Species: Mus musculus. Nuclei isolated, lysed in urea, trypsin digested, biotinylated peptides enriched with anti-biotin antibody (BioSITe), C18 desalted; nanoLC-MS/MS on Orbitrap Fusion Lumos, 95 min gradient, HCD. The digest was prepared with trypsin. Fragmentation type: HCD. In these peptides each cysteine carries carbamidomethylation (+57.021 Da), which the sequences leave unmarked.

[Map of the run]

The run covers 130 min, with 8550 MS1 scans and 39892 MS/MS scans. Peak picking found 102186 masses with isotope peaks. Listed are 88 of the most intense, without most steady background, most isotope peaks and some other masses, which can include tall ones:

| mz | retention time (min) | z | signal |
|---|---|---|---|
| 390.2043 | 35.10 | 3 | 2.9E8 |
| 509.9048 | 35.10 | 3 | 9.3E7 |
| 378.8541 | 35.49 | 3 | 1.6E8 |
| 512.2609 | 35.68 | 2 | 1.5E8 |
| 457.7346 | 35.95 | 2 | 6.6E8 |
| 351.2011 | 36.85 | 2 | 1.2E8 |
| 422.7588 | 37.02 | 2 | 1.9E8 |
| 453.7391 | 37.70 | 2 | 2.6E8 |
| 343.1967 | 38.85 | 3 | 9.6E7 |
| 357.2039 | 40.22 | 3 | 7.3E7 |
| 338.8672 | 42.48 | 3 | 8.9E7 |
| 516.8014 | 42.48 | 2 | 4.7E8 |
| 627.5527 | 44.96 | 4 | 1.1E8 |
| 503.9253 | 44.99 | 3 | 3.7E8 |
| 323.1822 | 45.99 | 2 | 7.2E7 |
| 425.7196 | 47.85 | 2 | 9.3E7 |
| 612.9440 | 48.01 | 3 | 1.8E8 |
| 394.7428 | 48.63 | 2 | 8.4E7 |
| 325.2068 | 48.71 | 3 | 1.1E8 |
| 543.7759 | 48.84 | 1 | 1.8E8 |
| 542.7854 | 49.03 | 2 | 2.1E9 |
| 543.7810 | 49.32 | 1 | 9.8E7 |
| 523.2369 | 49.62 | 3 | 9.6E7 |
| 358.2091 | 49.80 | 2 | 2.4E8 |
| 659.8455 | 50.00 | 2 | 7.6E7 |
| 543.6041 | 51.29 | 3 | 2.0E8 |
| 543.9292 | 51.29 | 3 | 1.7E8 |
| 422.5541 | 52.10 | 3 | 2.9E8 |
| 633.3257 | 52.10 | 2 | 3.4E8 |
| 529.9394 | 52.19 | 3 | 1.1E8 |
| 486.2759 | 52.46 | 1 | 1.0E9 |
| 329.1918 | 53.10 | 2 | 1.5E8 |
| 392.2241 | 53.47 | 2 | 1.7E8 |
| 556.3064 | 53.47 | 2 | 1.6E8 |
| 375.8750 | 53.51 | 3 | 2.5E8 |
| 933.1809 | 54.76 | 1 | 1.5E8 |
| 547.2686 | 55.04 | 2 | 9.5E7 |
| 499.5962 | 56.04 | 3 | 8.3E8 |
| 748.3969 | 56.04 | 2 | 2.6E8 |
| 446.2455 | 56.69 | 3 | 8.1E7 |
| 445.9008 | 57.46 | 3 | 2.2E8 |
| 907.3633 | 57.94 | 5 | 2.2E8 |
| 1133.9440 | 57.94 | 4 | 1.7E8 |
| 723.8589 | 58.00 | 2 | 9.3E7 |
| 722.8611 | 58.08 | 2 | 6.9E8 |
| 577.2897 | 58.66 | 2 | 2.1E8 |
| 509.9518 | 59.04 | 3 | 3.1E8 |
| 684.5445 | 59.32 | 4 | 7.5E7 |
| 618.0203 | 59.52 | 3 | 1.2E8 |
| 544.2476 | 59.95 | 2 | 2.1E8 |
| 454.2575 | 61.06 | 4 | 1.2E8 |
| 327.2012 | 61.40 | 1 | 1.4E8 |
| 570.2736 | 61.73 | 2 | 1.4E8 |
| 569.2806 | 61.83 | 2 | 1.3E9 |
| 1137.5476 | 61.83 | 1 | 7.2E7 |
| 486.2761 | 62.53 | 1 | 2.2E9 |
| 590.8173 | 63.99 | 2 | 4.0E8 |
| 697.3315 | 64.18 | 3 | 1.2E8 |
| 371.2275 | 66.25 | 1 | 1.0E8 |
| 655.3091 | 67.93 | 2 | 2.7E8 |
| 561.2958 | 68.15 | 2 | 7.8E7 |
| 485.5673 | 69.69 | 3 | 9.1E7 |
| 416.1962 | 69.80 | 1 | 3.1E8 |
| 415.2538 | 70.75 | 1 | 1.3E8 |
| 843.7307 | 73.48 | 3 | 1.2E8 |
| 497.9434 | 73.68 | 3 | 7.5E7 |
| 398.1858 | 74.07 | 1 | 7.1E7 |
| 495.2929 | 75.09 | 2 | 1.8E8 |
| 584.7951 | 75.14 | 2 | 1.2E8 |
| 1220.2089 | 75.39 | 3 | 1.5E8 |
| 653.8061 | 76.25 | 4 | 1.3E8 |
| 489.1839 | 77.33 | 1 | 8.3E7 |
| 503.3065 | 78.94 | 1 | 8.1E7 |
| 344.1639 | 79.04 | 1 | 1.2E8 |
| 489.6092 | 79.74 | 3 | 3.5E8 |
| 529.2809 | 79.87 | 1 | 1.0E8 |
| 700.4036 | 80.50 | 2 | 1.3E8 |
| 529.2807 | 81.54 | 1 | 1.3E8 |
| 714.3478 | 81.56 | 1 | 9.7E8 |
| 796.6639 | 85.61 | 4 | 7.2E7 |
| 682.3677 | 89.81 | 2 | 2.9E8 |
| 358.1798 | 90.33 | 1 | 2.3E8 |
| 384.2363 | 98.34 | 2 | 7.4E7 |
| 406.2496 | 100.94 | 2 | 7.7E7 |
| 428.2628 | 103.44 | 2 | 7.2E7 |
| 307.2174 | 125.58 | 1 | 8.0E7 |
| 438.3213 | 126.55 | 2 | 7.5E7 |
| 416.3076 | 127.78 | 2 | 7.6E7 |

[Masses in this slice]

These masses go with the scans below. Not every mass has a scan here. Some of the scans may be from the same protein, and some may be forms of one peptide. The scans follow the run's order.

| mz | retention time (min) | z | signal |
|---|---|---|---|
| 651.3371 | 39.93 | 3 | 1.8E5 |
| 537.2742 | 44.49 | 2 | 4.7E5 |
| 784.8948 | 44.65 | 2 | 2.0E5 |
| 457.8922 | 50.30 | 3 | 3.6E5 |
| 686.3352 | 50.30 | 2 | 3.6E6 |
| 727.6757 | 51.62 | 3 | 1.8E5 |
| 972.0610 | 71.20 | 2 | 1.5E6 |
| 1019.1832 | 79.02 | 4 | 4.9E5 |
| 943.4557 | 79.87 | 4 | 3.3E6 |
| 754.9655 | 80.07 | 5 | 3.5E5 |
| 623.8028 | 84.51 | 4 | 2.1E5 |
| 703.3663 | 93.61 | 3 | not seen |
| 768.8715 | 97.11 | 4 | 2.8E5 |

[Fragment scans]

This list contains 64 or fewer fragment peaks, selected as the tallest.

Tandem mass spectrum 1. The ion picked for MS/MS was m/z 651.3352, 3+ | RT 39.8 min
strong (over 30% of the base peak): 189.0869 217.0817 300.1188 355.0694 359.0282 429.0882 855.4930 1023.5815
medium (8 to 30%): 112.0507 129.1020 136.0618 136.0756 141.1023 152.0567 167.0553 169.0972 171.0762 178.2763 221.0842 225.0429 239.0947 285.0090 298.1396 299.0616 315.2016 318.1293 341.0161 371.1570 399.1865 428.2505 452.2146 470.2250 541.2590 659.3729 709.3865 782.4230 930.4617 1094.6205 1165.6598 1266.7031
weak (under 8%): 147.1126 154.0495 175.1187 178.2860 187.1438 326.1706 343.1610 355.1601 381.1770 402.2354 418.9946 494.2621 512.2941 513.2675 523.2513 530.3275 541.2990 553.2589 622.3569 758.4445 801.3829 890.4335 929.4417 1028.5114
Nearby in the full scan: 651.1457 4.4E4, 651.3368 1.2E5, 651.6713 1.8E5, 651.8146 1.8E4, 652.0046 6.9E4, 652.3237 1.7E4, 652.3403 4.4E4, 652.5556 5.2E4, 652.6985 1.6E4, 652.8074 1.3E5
Shortlist:
1. SETAPAETAAPAPVEKSPAK 99%
From: Histone H1.5 (H1-5, P43276)
Peak annotations:
| m/z | ion |
|---|---|
| 147.1126 | y1+ |
| 315.2016 | y3+ |
| 402.2354 | y4+ |
| 530.3275 | y5+ |
| 659.3729 | y6+ |
| 758.4445 | y7+ |
| 855.4930 | y8+ |
| 428.2505 | y8++ |
| 1023.5815 | y10+ |
| 512.2941 | y10++ |
| 1094.6205 | y11+ |
| 1165.6598 | y12+ |
| 1266.7031 | y13+ |
| 782.4230 | y16++ |
| 217.0817 | b2+ |
| 318.1293 | b3+ |
| 129.1020 | y1-H2O+ |
| 300.1188 | b3-H2O+ |
| 371.1570 | b4-H2O+ |
| 189.0869 | a2+ |
| 298.1396 | internal-PAE |
| 326.1706 | internal-PVE |
| 399.1865 | internal-ETAP |
| 470.2250 | internal-PAETA |
| 494.2621 | internal-PAPVE |
| 541.2590 | internal-PAETAA |
| 541.2990 | internal-PVEKS |
| 622.3569 | internal-PAPVEK |

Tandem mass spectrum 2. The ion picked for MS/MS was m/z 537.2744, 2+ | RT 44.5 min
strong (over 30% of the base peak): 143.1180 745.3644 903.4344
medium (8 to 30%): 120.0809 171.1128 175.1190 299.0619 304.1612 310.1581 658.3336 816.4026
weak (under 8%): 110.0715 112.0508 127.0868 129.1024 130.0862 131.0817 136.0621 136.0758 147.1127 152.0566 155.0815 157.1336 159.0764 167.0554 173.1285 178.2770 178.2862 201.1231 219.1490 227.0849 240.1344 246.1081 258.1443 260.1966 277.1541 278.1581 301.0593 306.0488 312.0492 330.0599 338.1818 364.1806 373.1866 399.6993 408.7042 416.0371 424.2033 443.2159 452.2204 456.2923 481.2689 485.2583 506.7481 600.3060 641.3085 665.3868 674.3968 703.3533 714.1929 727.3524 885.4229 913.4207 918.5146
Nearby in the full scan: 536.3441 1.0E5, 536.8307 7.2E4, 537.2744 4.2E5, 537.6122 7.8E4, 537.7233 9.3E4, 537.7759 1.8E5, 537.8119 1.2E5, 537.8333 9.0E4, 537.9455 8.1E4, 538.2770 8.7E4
Shortlist:
1. AVSASK[Biotin]ER 90%
From: Histone H1.5 (H1-5, P43276)
Peak annotations:
| m/z | ion |
|---|---|
| 175.1190 | y1+ |
| 304.1612 | y2+ |
| 658.3336 | y3+ |
| 745.3644 | y4+ |
| 373.1866 | y4++ |
| 816.4026 | y5+ |
| 408.7042 | y5++ |
| 903.4344 | y6+ |
| 452.2204 | y6++ |
| 171.1128 | b2+ |
| 258.1443 | b3+ |
| 641.3085 | y3-NH3+ |
| 727.3524 | y4-H2O+ |
| 364.1806 | y4-H2O++ |
| 399.6993 | y5-H2O++ |
| 885.4229 | y6-H2O+ |
| 443.2159 | y6-H2O++ |
| 240.1344 | b3-H2O+ |
| 143.1180 | a2+ |
| 131.0817 | internal-SA-CO |
| 159.0764 | internal-SA |
| 246.1081 | internal-SAS |

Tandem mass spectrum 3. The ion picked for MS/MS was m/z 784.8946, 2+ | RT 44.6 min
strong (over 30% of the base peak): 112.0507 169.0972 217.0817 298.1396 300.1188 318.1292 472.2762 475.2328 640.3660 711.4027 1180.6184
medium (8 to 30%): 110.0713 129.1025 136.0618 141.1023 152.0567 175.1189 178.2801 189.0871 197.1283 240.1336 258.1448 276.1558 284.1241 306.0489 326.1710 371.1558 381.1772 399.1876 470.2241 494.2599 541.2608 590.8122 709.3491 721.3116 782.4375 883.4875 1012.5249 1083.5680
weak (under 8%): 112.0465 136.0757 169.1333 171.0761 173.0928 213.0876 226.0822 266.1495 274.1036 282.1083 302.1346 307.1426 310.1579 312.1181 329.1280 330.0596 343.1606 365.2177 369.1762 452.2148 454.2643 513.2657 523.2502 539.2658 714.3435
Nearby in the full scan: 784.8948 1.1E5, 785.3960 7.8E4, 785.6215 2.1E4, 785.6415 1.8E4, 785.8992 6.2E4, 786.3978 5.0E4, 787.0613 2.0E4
Against scan 1, the neutral mass is about 383.21 Da lighter. Shared peaks include scan 1's b2+ and b3+. Shifted by that mass: that scan's y6+ to 276.1558 (y2+ here), y8+ to 472.2762 (y4+ here), y10+ to 640.3660 (y6+ here), y11+ to 711.4027 (y7+ here), y12+ to 782.4375 (y8+ here).
Shortlist:
1. SETAPAETAAPAPVEK 99%
From: Histone H1.5 (H1-5, P43276)
Peak annotations:
| m/z | ion |
|---|---|
| 276.1558 | y2+ |
| 472.2762 | y4+ |
| 640.3660 | y6+ |
| 711.4027 | y7+ |
| 782.4375 | y8+ |
| 883.4875 | y9+ |
| 1012.5249 | y10+ |
| 1083.5680 | y11+ |
| 1180.6184 | y12+ |
| 590.8122 | y12++ |
| 217.0817 | b2+ |
| 318.1292 | b3+ |
| 129.1025 | y1-H2O+ |
| 258.1448 | y2-H2O+ |
| 454.2643 | y4-H2O+ |
| 300.1188 | b3-H2O+ |
| 371.1558 | b4-H2O+ |
| 189.0871 | a2+ |
| 141.1023 | internal-AP-CO |
| 169.0972 | internal-AP |
| 169.1333 | internal-PV-CO |
| 173.0928 | internal-TA |
| 197.1283 | internal-PV |
| 240.1336 | internal-APA |
| 266.1495 | internal-PAP |
| 284.1241 | internal-ETA-H2O |
| 298.1396 | internal-PAE |
| 302.1346 | internal-ETA |
| 326.1710 | internal-PVE |
| 365.2177 | internal-PAPV |
| 369.1762 | internal-APAE |
| 399.1876 | internal-ETAP |
| 470.2241 | internal-PAETA |
| 494.2599 | internal-PAPVE |
| 541.2608 | internal-PAETAA |

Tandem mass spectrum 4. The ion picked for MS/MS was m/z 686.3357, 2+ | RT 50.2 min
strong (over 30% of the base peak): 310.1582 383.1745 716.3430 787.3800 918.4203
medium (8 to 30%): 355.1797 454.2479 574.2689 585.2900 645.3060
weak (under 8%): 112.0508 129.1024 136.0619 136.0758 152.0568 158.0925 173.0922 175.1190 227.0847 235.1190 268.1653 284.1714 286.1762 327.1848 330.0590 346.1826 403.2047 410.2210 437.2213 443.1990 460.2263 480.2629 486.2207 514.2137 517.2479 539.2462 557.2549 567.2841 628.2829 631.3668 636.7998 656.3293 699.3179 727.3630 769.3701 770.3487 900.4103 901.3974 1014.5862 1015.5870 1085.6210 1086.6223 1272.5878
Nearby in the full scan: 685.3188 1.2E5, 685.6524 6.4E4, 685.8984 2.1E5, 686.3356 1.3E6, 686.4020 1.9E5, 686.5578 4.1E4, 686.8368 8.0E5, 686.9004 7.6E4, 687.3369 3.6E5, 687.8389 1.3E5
Shortlist:
1. VK[Biotin]MAAAGGGGGGGR 90%
From: Heterogeneous nuclear ribonucleoprotein L (Hnrnpl, Q8R081)
Peak annotations:
| m/z | ion |
|---|---|
| 175.1190 | y1+ |
| 346.1826 | y4+ |
| 403.2047 | y5+ |
| 460.2263 | y6+ |
| 517.2479 | y7+ |
| 574.2689 | y8+ |
| 645.3060 | y9+ |
| 716.3430 | y10+ |
| 787.3800 | y11+ |
| 918.4203 | y12+ |
| 1272.5878 | y13+ |
| 636.7998 | y13++ |
| 454.2479 | b2+ |
| 585.2900 | b3+ |
| 656.3293 | b4+ |
| 727.3630 | b5+ |
| 158.0925 | y1-NH3+ |
| 443.1990 | y6-NH3+ |
| 628.2829 | y9-NH3+ |
| 699.3179 | y10-NH3+ |
| 770.3487 | y11-NH3+ |
| 901.3974 | y12-NH3+ |
| 437.2213 | b2-NH3+ |
| 486.2207 | internal-K[Biotin]M |
| 557.2549 | internal-K[Biotin]MA |

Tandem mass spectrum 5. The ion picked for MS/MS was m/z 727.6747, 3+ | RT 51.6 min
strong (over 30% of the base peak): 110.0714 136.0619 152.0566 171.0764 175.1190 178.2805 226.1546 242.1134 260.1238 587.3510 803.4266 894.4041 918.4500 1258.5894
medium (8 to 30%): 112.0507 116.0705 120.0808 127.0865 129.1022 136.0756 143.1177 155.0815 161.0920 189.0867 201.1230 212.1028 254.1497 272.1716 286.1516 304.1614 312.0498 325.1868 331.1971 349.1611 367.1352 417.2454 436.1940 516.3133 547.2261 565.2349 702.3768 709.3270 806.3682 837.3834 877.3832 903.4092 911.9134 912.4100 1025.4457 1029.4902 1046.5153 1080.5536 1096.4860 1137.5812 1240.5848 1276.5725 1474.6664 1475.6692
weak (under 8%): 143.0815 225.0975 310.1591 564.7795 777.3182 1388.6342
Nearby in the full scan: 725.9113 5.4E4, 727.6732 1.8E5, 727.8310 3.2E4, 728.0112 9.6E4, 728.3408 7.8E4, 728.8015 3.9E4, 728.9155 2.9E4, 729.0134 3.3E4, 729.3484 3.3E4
Shortlist:
1. TSAVPNHSEPDQDTDAVLER 99%
From: Protein virilizer homolog (Virma, A2AIV2)
Peak annotations:
| m/z | ion |
|---|---|
| 175.1190 | y1+ |
| 304.1614 | y2+ |
| 417.2454 | y3+ |
| 516.3133 | y4+ |
| 587.3510 | y5+ |
| 702.3768 | y6+ |
| 803.4266 | y7+ |
| 918.4500 | y8+ |
| 1046.5153 | y9+ |
| 1258.5894 | y11+ |
| 1474.6664 | y13+ |
| 806.3682 | y14++ |
| 911.9134 | y16++ |
| 189.0867 | b2+ |
| 260.1238 | b3+ |
| 286.1516 | y2-H2O+ |
| 1029.4902 | y9-NH3+ |
| 1240.5848 | y11-H2O+ |
| 171.0764 | b2-H2O+ |
| 242.1134 | b3-H2O+ |
| 161.0920 | a2+ |
| 212.1028 | internal-PN |
| 225.0975 | internal-HS |
| 349.1611 | internal-PNH |
| 436.1940 | internal-PNHS |
| 565.2349 | internal-PNHSE |
| 110.0714 | Imm-H |
| 912.4100 | y16++ iso1 |
| 1475.6692 | y13+ iso1 |

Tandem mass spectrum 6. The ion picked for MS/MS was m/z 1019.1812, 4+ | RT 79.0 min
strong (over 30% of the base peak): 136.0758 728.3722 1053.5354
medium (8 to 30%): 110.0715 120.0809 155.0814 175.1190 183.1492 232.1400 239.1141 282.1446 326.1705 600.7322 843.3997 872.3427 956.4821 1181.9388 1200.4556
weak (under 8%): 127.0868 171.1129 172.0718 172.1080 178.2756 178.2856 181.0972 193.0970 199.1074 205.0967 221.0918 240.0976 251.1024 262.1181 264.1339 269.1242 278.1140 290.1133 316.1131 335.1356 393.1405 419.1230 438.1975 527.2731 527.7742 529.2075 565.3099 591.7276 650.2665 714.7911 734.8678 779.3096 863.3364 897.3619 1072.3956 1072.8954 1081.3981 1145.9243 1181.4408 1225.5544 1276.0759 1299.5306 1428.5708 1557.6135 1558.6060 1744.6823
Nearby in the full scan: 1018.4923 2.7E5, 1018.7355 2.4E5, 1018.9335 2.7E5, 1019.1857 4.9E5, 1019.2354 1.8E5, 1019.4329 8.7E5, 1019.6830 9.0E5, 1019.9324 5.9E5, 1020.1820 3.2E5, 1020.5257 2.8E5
Shortlist:
1. HTEDREEGMDVEEGEMGDDEAPTTCSIPIDYNLYR 90%
From: THO complex subunit 1 (Thoc1, Q8R3N6)
Peak annotations:
| m/z | ion |
|---|---|
| 175.1190 | y1+ |
| 565.3099 | y4+ |
| 728.3722 | y5+ |
| 843.3997 | y6+ |
| 956.4821 | y7+ |
| 1053.5354 | y8+ |
| 527.2731 | y8++ |
| 239.1141 | b2+ |
| 897.3619 | b7+ |
| 1200.4556 | b10+ |
| 600.7322 | b10++ |
| 1299.5306 | b11+ |
| 650.2665 | b11++ |
| 1428.5708 | b12+ |
| 714.7911 | b12++ |
| 1557.6135 | b13+ |
| 779.3096 | b13++ |
| 872.3427 | b15++ |
| 1081.3981 | b19++ |
| 1145.9243 | b20++ |
| 1181.4408 | b21++ |
| 591.7276 | b10-H2O++ |
| 863.3364 | b15-H2O++ |
| 1072.3956 | b19-H2O++ |
| 1072.8954 | b19-NH3++ |
| 171.1129 | internal-PT-CO |
| 181.0972 | internal-PT-H2O |
| 199.1074 | internal-PT |
| 278.1140 | internal-YN |
| 316.1131 | internal-EEG |
| 326.1705 | internal-PID |
| 393.1405 | internal-DYN |
| 419.1230 | internal-MGDD |
| 110.0715 | Imm-H |
| 136.0758 | Imm-Y |
| 527.7742 | y8++ iso1 |
| 1181.9388 | b21++ iso1 |
| 1558.6060 | b13+ iso1 |

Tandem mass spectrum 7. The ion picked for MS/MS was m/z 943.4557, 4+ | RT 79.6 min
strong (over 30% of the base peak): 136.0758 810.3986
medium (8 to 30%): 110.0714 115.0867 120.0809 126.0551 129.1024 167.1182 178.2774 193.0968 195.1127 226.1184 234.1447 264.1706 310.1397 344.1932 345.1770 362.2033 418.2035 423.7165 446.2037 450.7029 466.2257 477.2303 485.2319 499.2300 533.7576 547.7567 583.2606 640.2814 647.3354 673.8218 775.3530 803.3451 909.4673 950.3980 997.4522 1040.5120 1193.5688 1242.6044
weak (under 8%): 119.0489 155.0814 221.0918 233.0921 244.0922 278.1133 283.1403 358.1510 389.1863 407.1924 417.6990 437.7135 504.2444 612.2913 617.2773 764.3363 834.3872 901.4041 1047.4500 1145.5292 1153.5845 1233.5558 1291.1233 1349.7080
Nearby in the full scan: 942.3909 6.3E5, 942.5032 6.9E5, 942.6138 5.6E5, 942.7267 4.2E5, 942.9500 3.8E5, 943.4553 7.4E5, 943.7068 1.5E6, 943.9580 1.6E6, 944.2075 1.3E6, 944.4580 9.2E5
Shortlist:
1. YGPQYGHPPPPPPPPDYGPHADSPVLMVYGLDQSK 90%
From: Heterogeneous nuclear ribonucleoprotein L (Hnrnpl, Q8R081)
Peak annotations:
| m/z | ion |
|---|---|
| 234.1447 | y2+ |
| 362.2033 | y3+ |
| 477.2303 | y4+ |
| 647.3354 | y6+ |
| 810.3986 | y7+ |
| 909.4673 | y8+ |
| 1040.5120 | y9+ |
| 1153.5845 | y10+ |
| 1349.7080 | y12+ |
| 1193.5688 | y22++ |
| 221.0918 | b2+ |
| 446.2037 | b4+ |
| 803.3451 | b7+ |
| 450.7029 | b8++ |
| 997.4522 | b9+ |
| 499.2300 | b9++ |
| 547.7567 | b10++ |
| 129.1024 | y1-H2O+ |
| 344.1932 | y3-H2O+ |
| 345.1770 | y3-NH3+ |
| 193.0968 | a2+ |
| 775.3530 | a7+ |
| 155.0814 | internal-GP |
| 167.1182 | internal-PP-CO |
| 195.1127 | internal-PP |
| 226.1184 | internal-PQ |
| 244.0922 | internal-DQ |
| 283.1403 | internal-GPQ |
| 310.1397 | internal-PPD |
| 358.1510 | internal-YGH |
| 407.1924 | internal-PPPD |
| 504.2444 | internal-PPPPD |
| 583.2606 | internal-PQYGH |
| 110.0714 | Imm-H |
| 136.0758 | Imm-Y |

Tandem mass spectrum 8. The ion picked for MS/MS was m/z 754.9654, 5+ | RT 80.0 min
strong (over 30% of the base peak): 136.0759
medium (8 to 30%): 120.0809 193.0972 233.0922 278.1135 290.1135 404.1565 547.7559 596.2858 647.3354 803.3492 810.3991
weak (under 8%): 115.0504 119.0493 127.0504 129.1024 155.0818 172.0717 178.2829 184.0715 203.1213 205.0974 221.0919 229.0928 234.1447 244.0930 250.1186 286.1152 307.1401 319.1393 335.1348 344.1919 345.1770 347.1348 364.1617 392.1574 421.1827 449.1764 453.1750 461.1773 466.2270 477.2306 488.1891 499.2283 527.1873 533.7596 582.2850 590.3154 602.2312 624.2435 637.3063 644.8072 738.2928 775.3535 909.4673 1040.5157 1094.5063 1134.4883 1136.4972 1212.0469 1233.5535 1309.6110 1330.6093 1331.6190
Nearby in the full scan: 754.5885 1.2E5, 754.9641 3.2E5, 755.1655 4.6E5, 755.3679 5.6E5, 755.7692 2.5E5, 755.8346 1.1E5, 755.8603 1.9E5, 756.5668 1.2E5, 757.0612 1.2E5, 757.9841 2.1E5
The same neutral mass as scan 7, at another charge and at about the same time. Recurring here: that scan's b9++, b10++, y2+, y4+, y6+, y7+, y8+ and y9+.
Shortlist:
1. YGPQYGHPPPPPPPPDYGPHADSPVLMVYGLDQSK 90%
From: Heterogeneous nuclear ribonucleoprotein L (Hnrnpl, Q8R081)
Peak annotations:
| m/z | ion |
|---|---|
| 234.1447 | y2+ |
| 477.2306 | y4+ |
| 590.3154 | y5+ |
| 647.3354 | y6+ |
| 810.3991 | y7+ |
| 909.4673 | y8+ |
| 1040.5157 | y9+ |
| 221.0919 | b2+ |
| 803.3492 | b7+ |
| 499.2283 | b9++ |
| 1094.5063 | b10+ |
| 547.7559 | b10++ |
| 596.2858 | b11++ |
| 644.8072 | b12++ |
| 1309.6110 | b25++ |
| 129.1024 | y1-H2O+ |
| 344.1919 | y3-H2O+ |
| 345.1770 | y3-NH3+ |
| 193.0972 | a2+ |
| 775.3535 | a7+ |
| 155.0818 | internal-GP |
| 244.0930 | internal-DQ |
| 421.1827 | internal-PHAD |
| 136.0759 | Imm-Y |

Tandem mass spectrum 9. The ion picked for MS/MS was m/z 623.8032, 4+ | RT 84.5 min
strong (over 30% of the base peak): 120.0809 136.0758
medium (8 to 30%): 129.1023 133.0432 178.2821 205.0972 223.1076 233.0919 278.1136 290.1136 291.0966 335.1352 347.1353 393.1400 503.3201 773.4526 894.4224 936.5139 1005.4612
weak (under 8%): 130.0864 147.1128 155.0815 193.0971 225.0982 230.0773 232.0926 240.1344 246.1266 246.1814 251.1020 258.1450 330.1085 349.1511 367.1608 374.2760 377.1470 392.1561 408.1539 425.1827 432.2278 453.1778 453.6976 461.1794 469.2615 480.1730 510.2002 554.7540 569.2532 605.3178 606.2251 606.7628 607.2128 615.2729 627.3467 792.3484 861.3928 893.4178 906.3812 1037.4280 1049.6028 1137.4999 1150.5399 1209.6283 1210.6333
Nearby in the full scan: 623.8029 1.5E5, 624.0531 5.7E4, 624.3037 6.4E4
Shortlist:
1. MNCDRVFNVFCLYGNVEKVK 90%
From: Heterogeneous nuclear ribonucleoprotein L (Hnrnpl, Q8R081)
Peak annotations:
| m/z | ion |
|---|---|
| 147.1128 | y1+ |
| 246.1814 | y2+ |
| 374.2760 | y3+ |
| 503.3201 | y4+ |
| 773.4526 | y7+ |
| 936.5139 | y8+ |
| 1049.6028 | y9+ |
| 1209.6283 | y10+ |
| 605.3178 | y10++ |
| 1037.4280 | b8+ |
| 129.1023 | y1-H2O+ |
| 130.0864 | y1-NH3+ |
| 240.1344 | internal-EK-H2O |
| 258.1450 | internal-EK |
| 335.1352 | internal-YGN |
| 120.0809 | Imm-F |
| 133.0432 | Imm-C(cam) |
| 136.0758 | Imm-Y |

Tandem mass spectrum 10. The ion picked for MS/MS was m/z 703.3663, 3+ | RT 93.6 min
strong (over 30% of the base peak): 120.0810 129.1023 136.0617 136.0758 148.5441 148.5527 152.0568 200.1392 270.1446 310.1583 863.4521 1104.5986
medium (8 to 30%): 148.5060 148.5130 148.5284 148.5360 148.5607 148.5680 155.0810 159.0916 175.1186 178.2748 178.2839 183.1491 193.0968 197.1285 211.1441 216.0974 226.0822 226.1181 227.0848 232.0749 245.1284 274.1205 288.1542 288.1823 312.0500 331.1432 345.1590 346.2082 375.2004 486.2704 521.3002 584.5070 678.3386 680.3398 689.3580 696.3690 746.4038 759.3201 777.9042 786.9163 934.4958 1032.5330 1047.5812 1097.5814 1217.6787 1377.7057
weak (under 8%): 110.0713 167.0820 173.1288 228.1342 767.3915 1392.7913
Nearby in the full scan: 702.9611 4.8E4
Shortlist:
1. SSIVCAICLGLAGKPAFMGR 90%
From: Structural maintenance of chromosomes protein 5 (Smc5, Q8CG46)
Peak annotations:
| m/z | ion |
|---|---|
| 175.1186 | y1+ |
| 678.3386 | y6+ |
| 863.4521 | y8+ |
| 934.4958 | y9+ |
| 1047.5812 | y10+ |
| 1104.5986 | y11+ |
| 1217.6787 | y12+ |
| 1377.7057 | y13+ |
| 689.3580 | y13++ |
| 288.1542 | b3+ |
| 270.1446 | b3-H2O+ |
| 331.1432 | internal-VCA |
| 345.1590 | internal-CAI |
| 120.0810 | Imm-F |

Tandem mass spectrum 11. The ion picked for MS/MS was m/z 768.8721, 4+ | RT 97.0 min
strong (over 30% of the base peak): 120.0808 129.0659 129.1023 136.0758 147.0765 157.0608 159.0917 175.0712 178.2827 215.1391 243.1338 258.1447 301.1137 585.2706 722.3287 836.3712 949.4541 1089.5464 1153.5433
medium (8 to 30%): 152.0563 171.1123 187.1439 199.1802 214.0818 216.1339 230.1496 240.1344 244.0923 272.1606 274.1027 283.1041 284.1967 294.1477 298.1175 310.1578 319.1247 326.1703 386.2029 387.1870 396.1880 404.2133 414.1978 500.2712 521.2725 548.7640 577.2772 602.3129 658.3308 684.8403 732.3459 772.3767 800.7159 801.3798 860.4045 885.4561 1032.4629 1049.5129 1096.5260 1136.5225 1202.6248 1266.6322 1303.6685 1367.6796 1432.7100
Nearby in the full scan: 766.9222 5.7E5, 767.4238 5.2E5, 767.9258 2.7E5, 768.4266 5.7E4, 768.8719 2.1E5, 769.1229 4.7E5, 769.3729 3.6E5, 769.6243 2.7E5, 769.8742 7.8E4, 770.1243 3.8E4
Shortlist:
1. SSSGLLEWDSKSDALETLGFLNHYQM[Oxidation]K 99%
From: Heterogeneous nuclear ribonucleoprotein L (Hnrnpl, Q8R081)
Peak annotations:
| m/z | ion |
|---|---|
| 294.1477 | y2+ |
| 585.2706 | y4+ |
| 722.3287 | y5+ |
| 836.3712 | y6+ |
| 949.4541 | y7+ |
| 1096.5260 | y8+ |
| 548.7640 | y8++ |
| 1153.5433 | y9+ |
| 577.2772 | y9++ |
| 1266.6322 | y10+ |
| 1367.6796 | y11+ |
| 1049.5129 | y18++ |
| 175.0712 | b2+ |
| 319.1247 | b4+ |
| 860.4045 | b8+ |
| 129.1023 | y1-H2O+ |
| 230.1496 | y2-CH4SO+ |
| 521.2725 | y4-CH4SO+ |
| 658.3308 | y5-CH4SO+ |
| 772.3767 | y6-CH4SO+ |
| 885.4561 | y7-CH4SO+ |
| 1089.5464 | y9-CH4SO+ |
| 1136.5225 | y9-NH3+ |
| 1202.6248 | y10-CH4SO+ |
| 157.0608 | b2-H2O+ |
| 244.0923 | b3-H2O+ |
| 301.1137 | b4-H2O+ |
| 414.1978 | b5-H2O+ |
| 147.0765 | a2+ |
| 171.1123 | internal-GL |
| 187.1439 | internal-TL-CO |
| 215.1391 | internal-TL |
| 216.1339 | internal-SK |
| 240.1344 | internal-SGL-H2O |
| 243.1338 | internal-LE |
| 258.1447 | internal-SGL |
| 272.1606 | internal-TLG |
| 274.1027 | internal-SDA |
| 284.1967 | internal-GLL |
| 387.1870 | internal-SDAL |
| 120.0808 | Imm-F |
| 136.0758 | Imm-Y |
| 159.0917 | Imm-W |

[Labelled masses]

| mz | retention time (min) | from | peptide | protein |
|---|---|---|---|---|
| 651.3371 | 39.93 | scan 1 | SETAPAETAAPAPVEKSPAK | H1-5 |
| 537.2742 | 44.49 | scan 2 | AVSASK[Biotin]ER | H1-5 |
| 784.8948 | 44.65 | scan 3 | SETAPAETAAPAPVEK | H1-5 |
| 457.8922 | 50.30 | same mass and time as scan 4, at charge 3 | VK[Biotin]MAAAGGGGGGGR | Hnrnpl |
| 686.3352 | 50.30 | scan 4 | VK[Biotin]MAAAGGGGGGGR | Hnrnpl |
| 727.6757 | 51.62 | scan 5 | TSAVPNHSEPDQDTDAVLER | Virma |
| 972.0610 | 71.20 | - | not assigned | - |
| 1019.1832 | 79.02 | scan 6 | HTEDREEGMDVEEGEMGDDEAPTTCSIPIDYNLYR | Thoc1 |
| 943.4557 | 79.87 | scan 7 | YGPQYGHPPPPPPPPDYGPHADSPVLMVYGLDQSK | Hnrnpl |
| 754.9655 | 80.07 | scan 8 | YGPQYGHPPPPPPPPDYGPHADSPVLMVYGLDQSK | Hnrnpl |
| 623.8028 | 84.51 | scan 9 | MNCDRVFNVFCLYGNVEKVK | Hnrnpl |
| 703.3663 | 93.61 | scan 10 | SSIVCAICLGLAGKPAFMGR | Smc5 |
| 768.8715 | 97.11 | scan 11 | SSSGLLEWDSKSDALETLGFLNHYQM[Oxidation]K | Hnrnpl |

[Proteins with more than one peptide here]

- Scans 1, 2 and 3: 3 peptides of Histone H1.5 (H1-5, P43276). These scans cover residues 2-21 and 47-54 of its 223 residues.
- Scans 4, 7, 8, 9 and 11: 4 peptides of Heterogeneous nuclear ribonucleoprotein L (Hnrnpl, Q8R081). These scans cover residues 33-46, 356-410 and 539-565 of its 586 residues.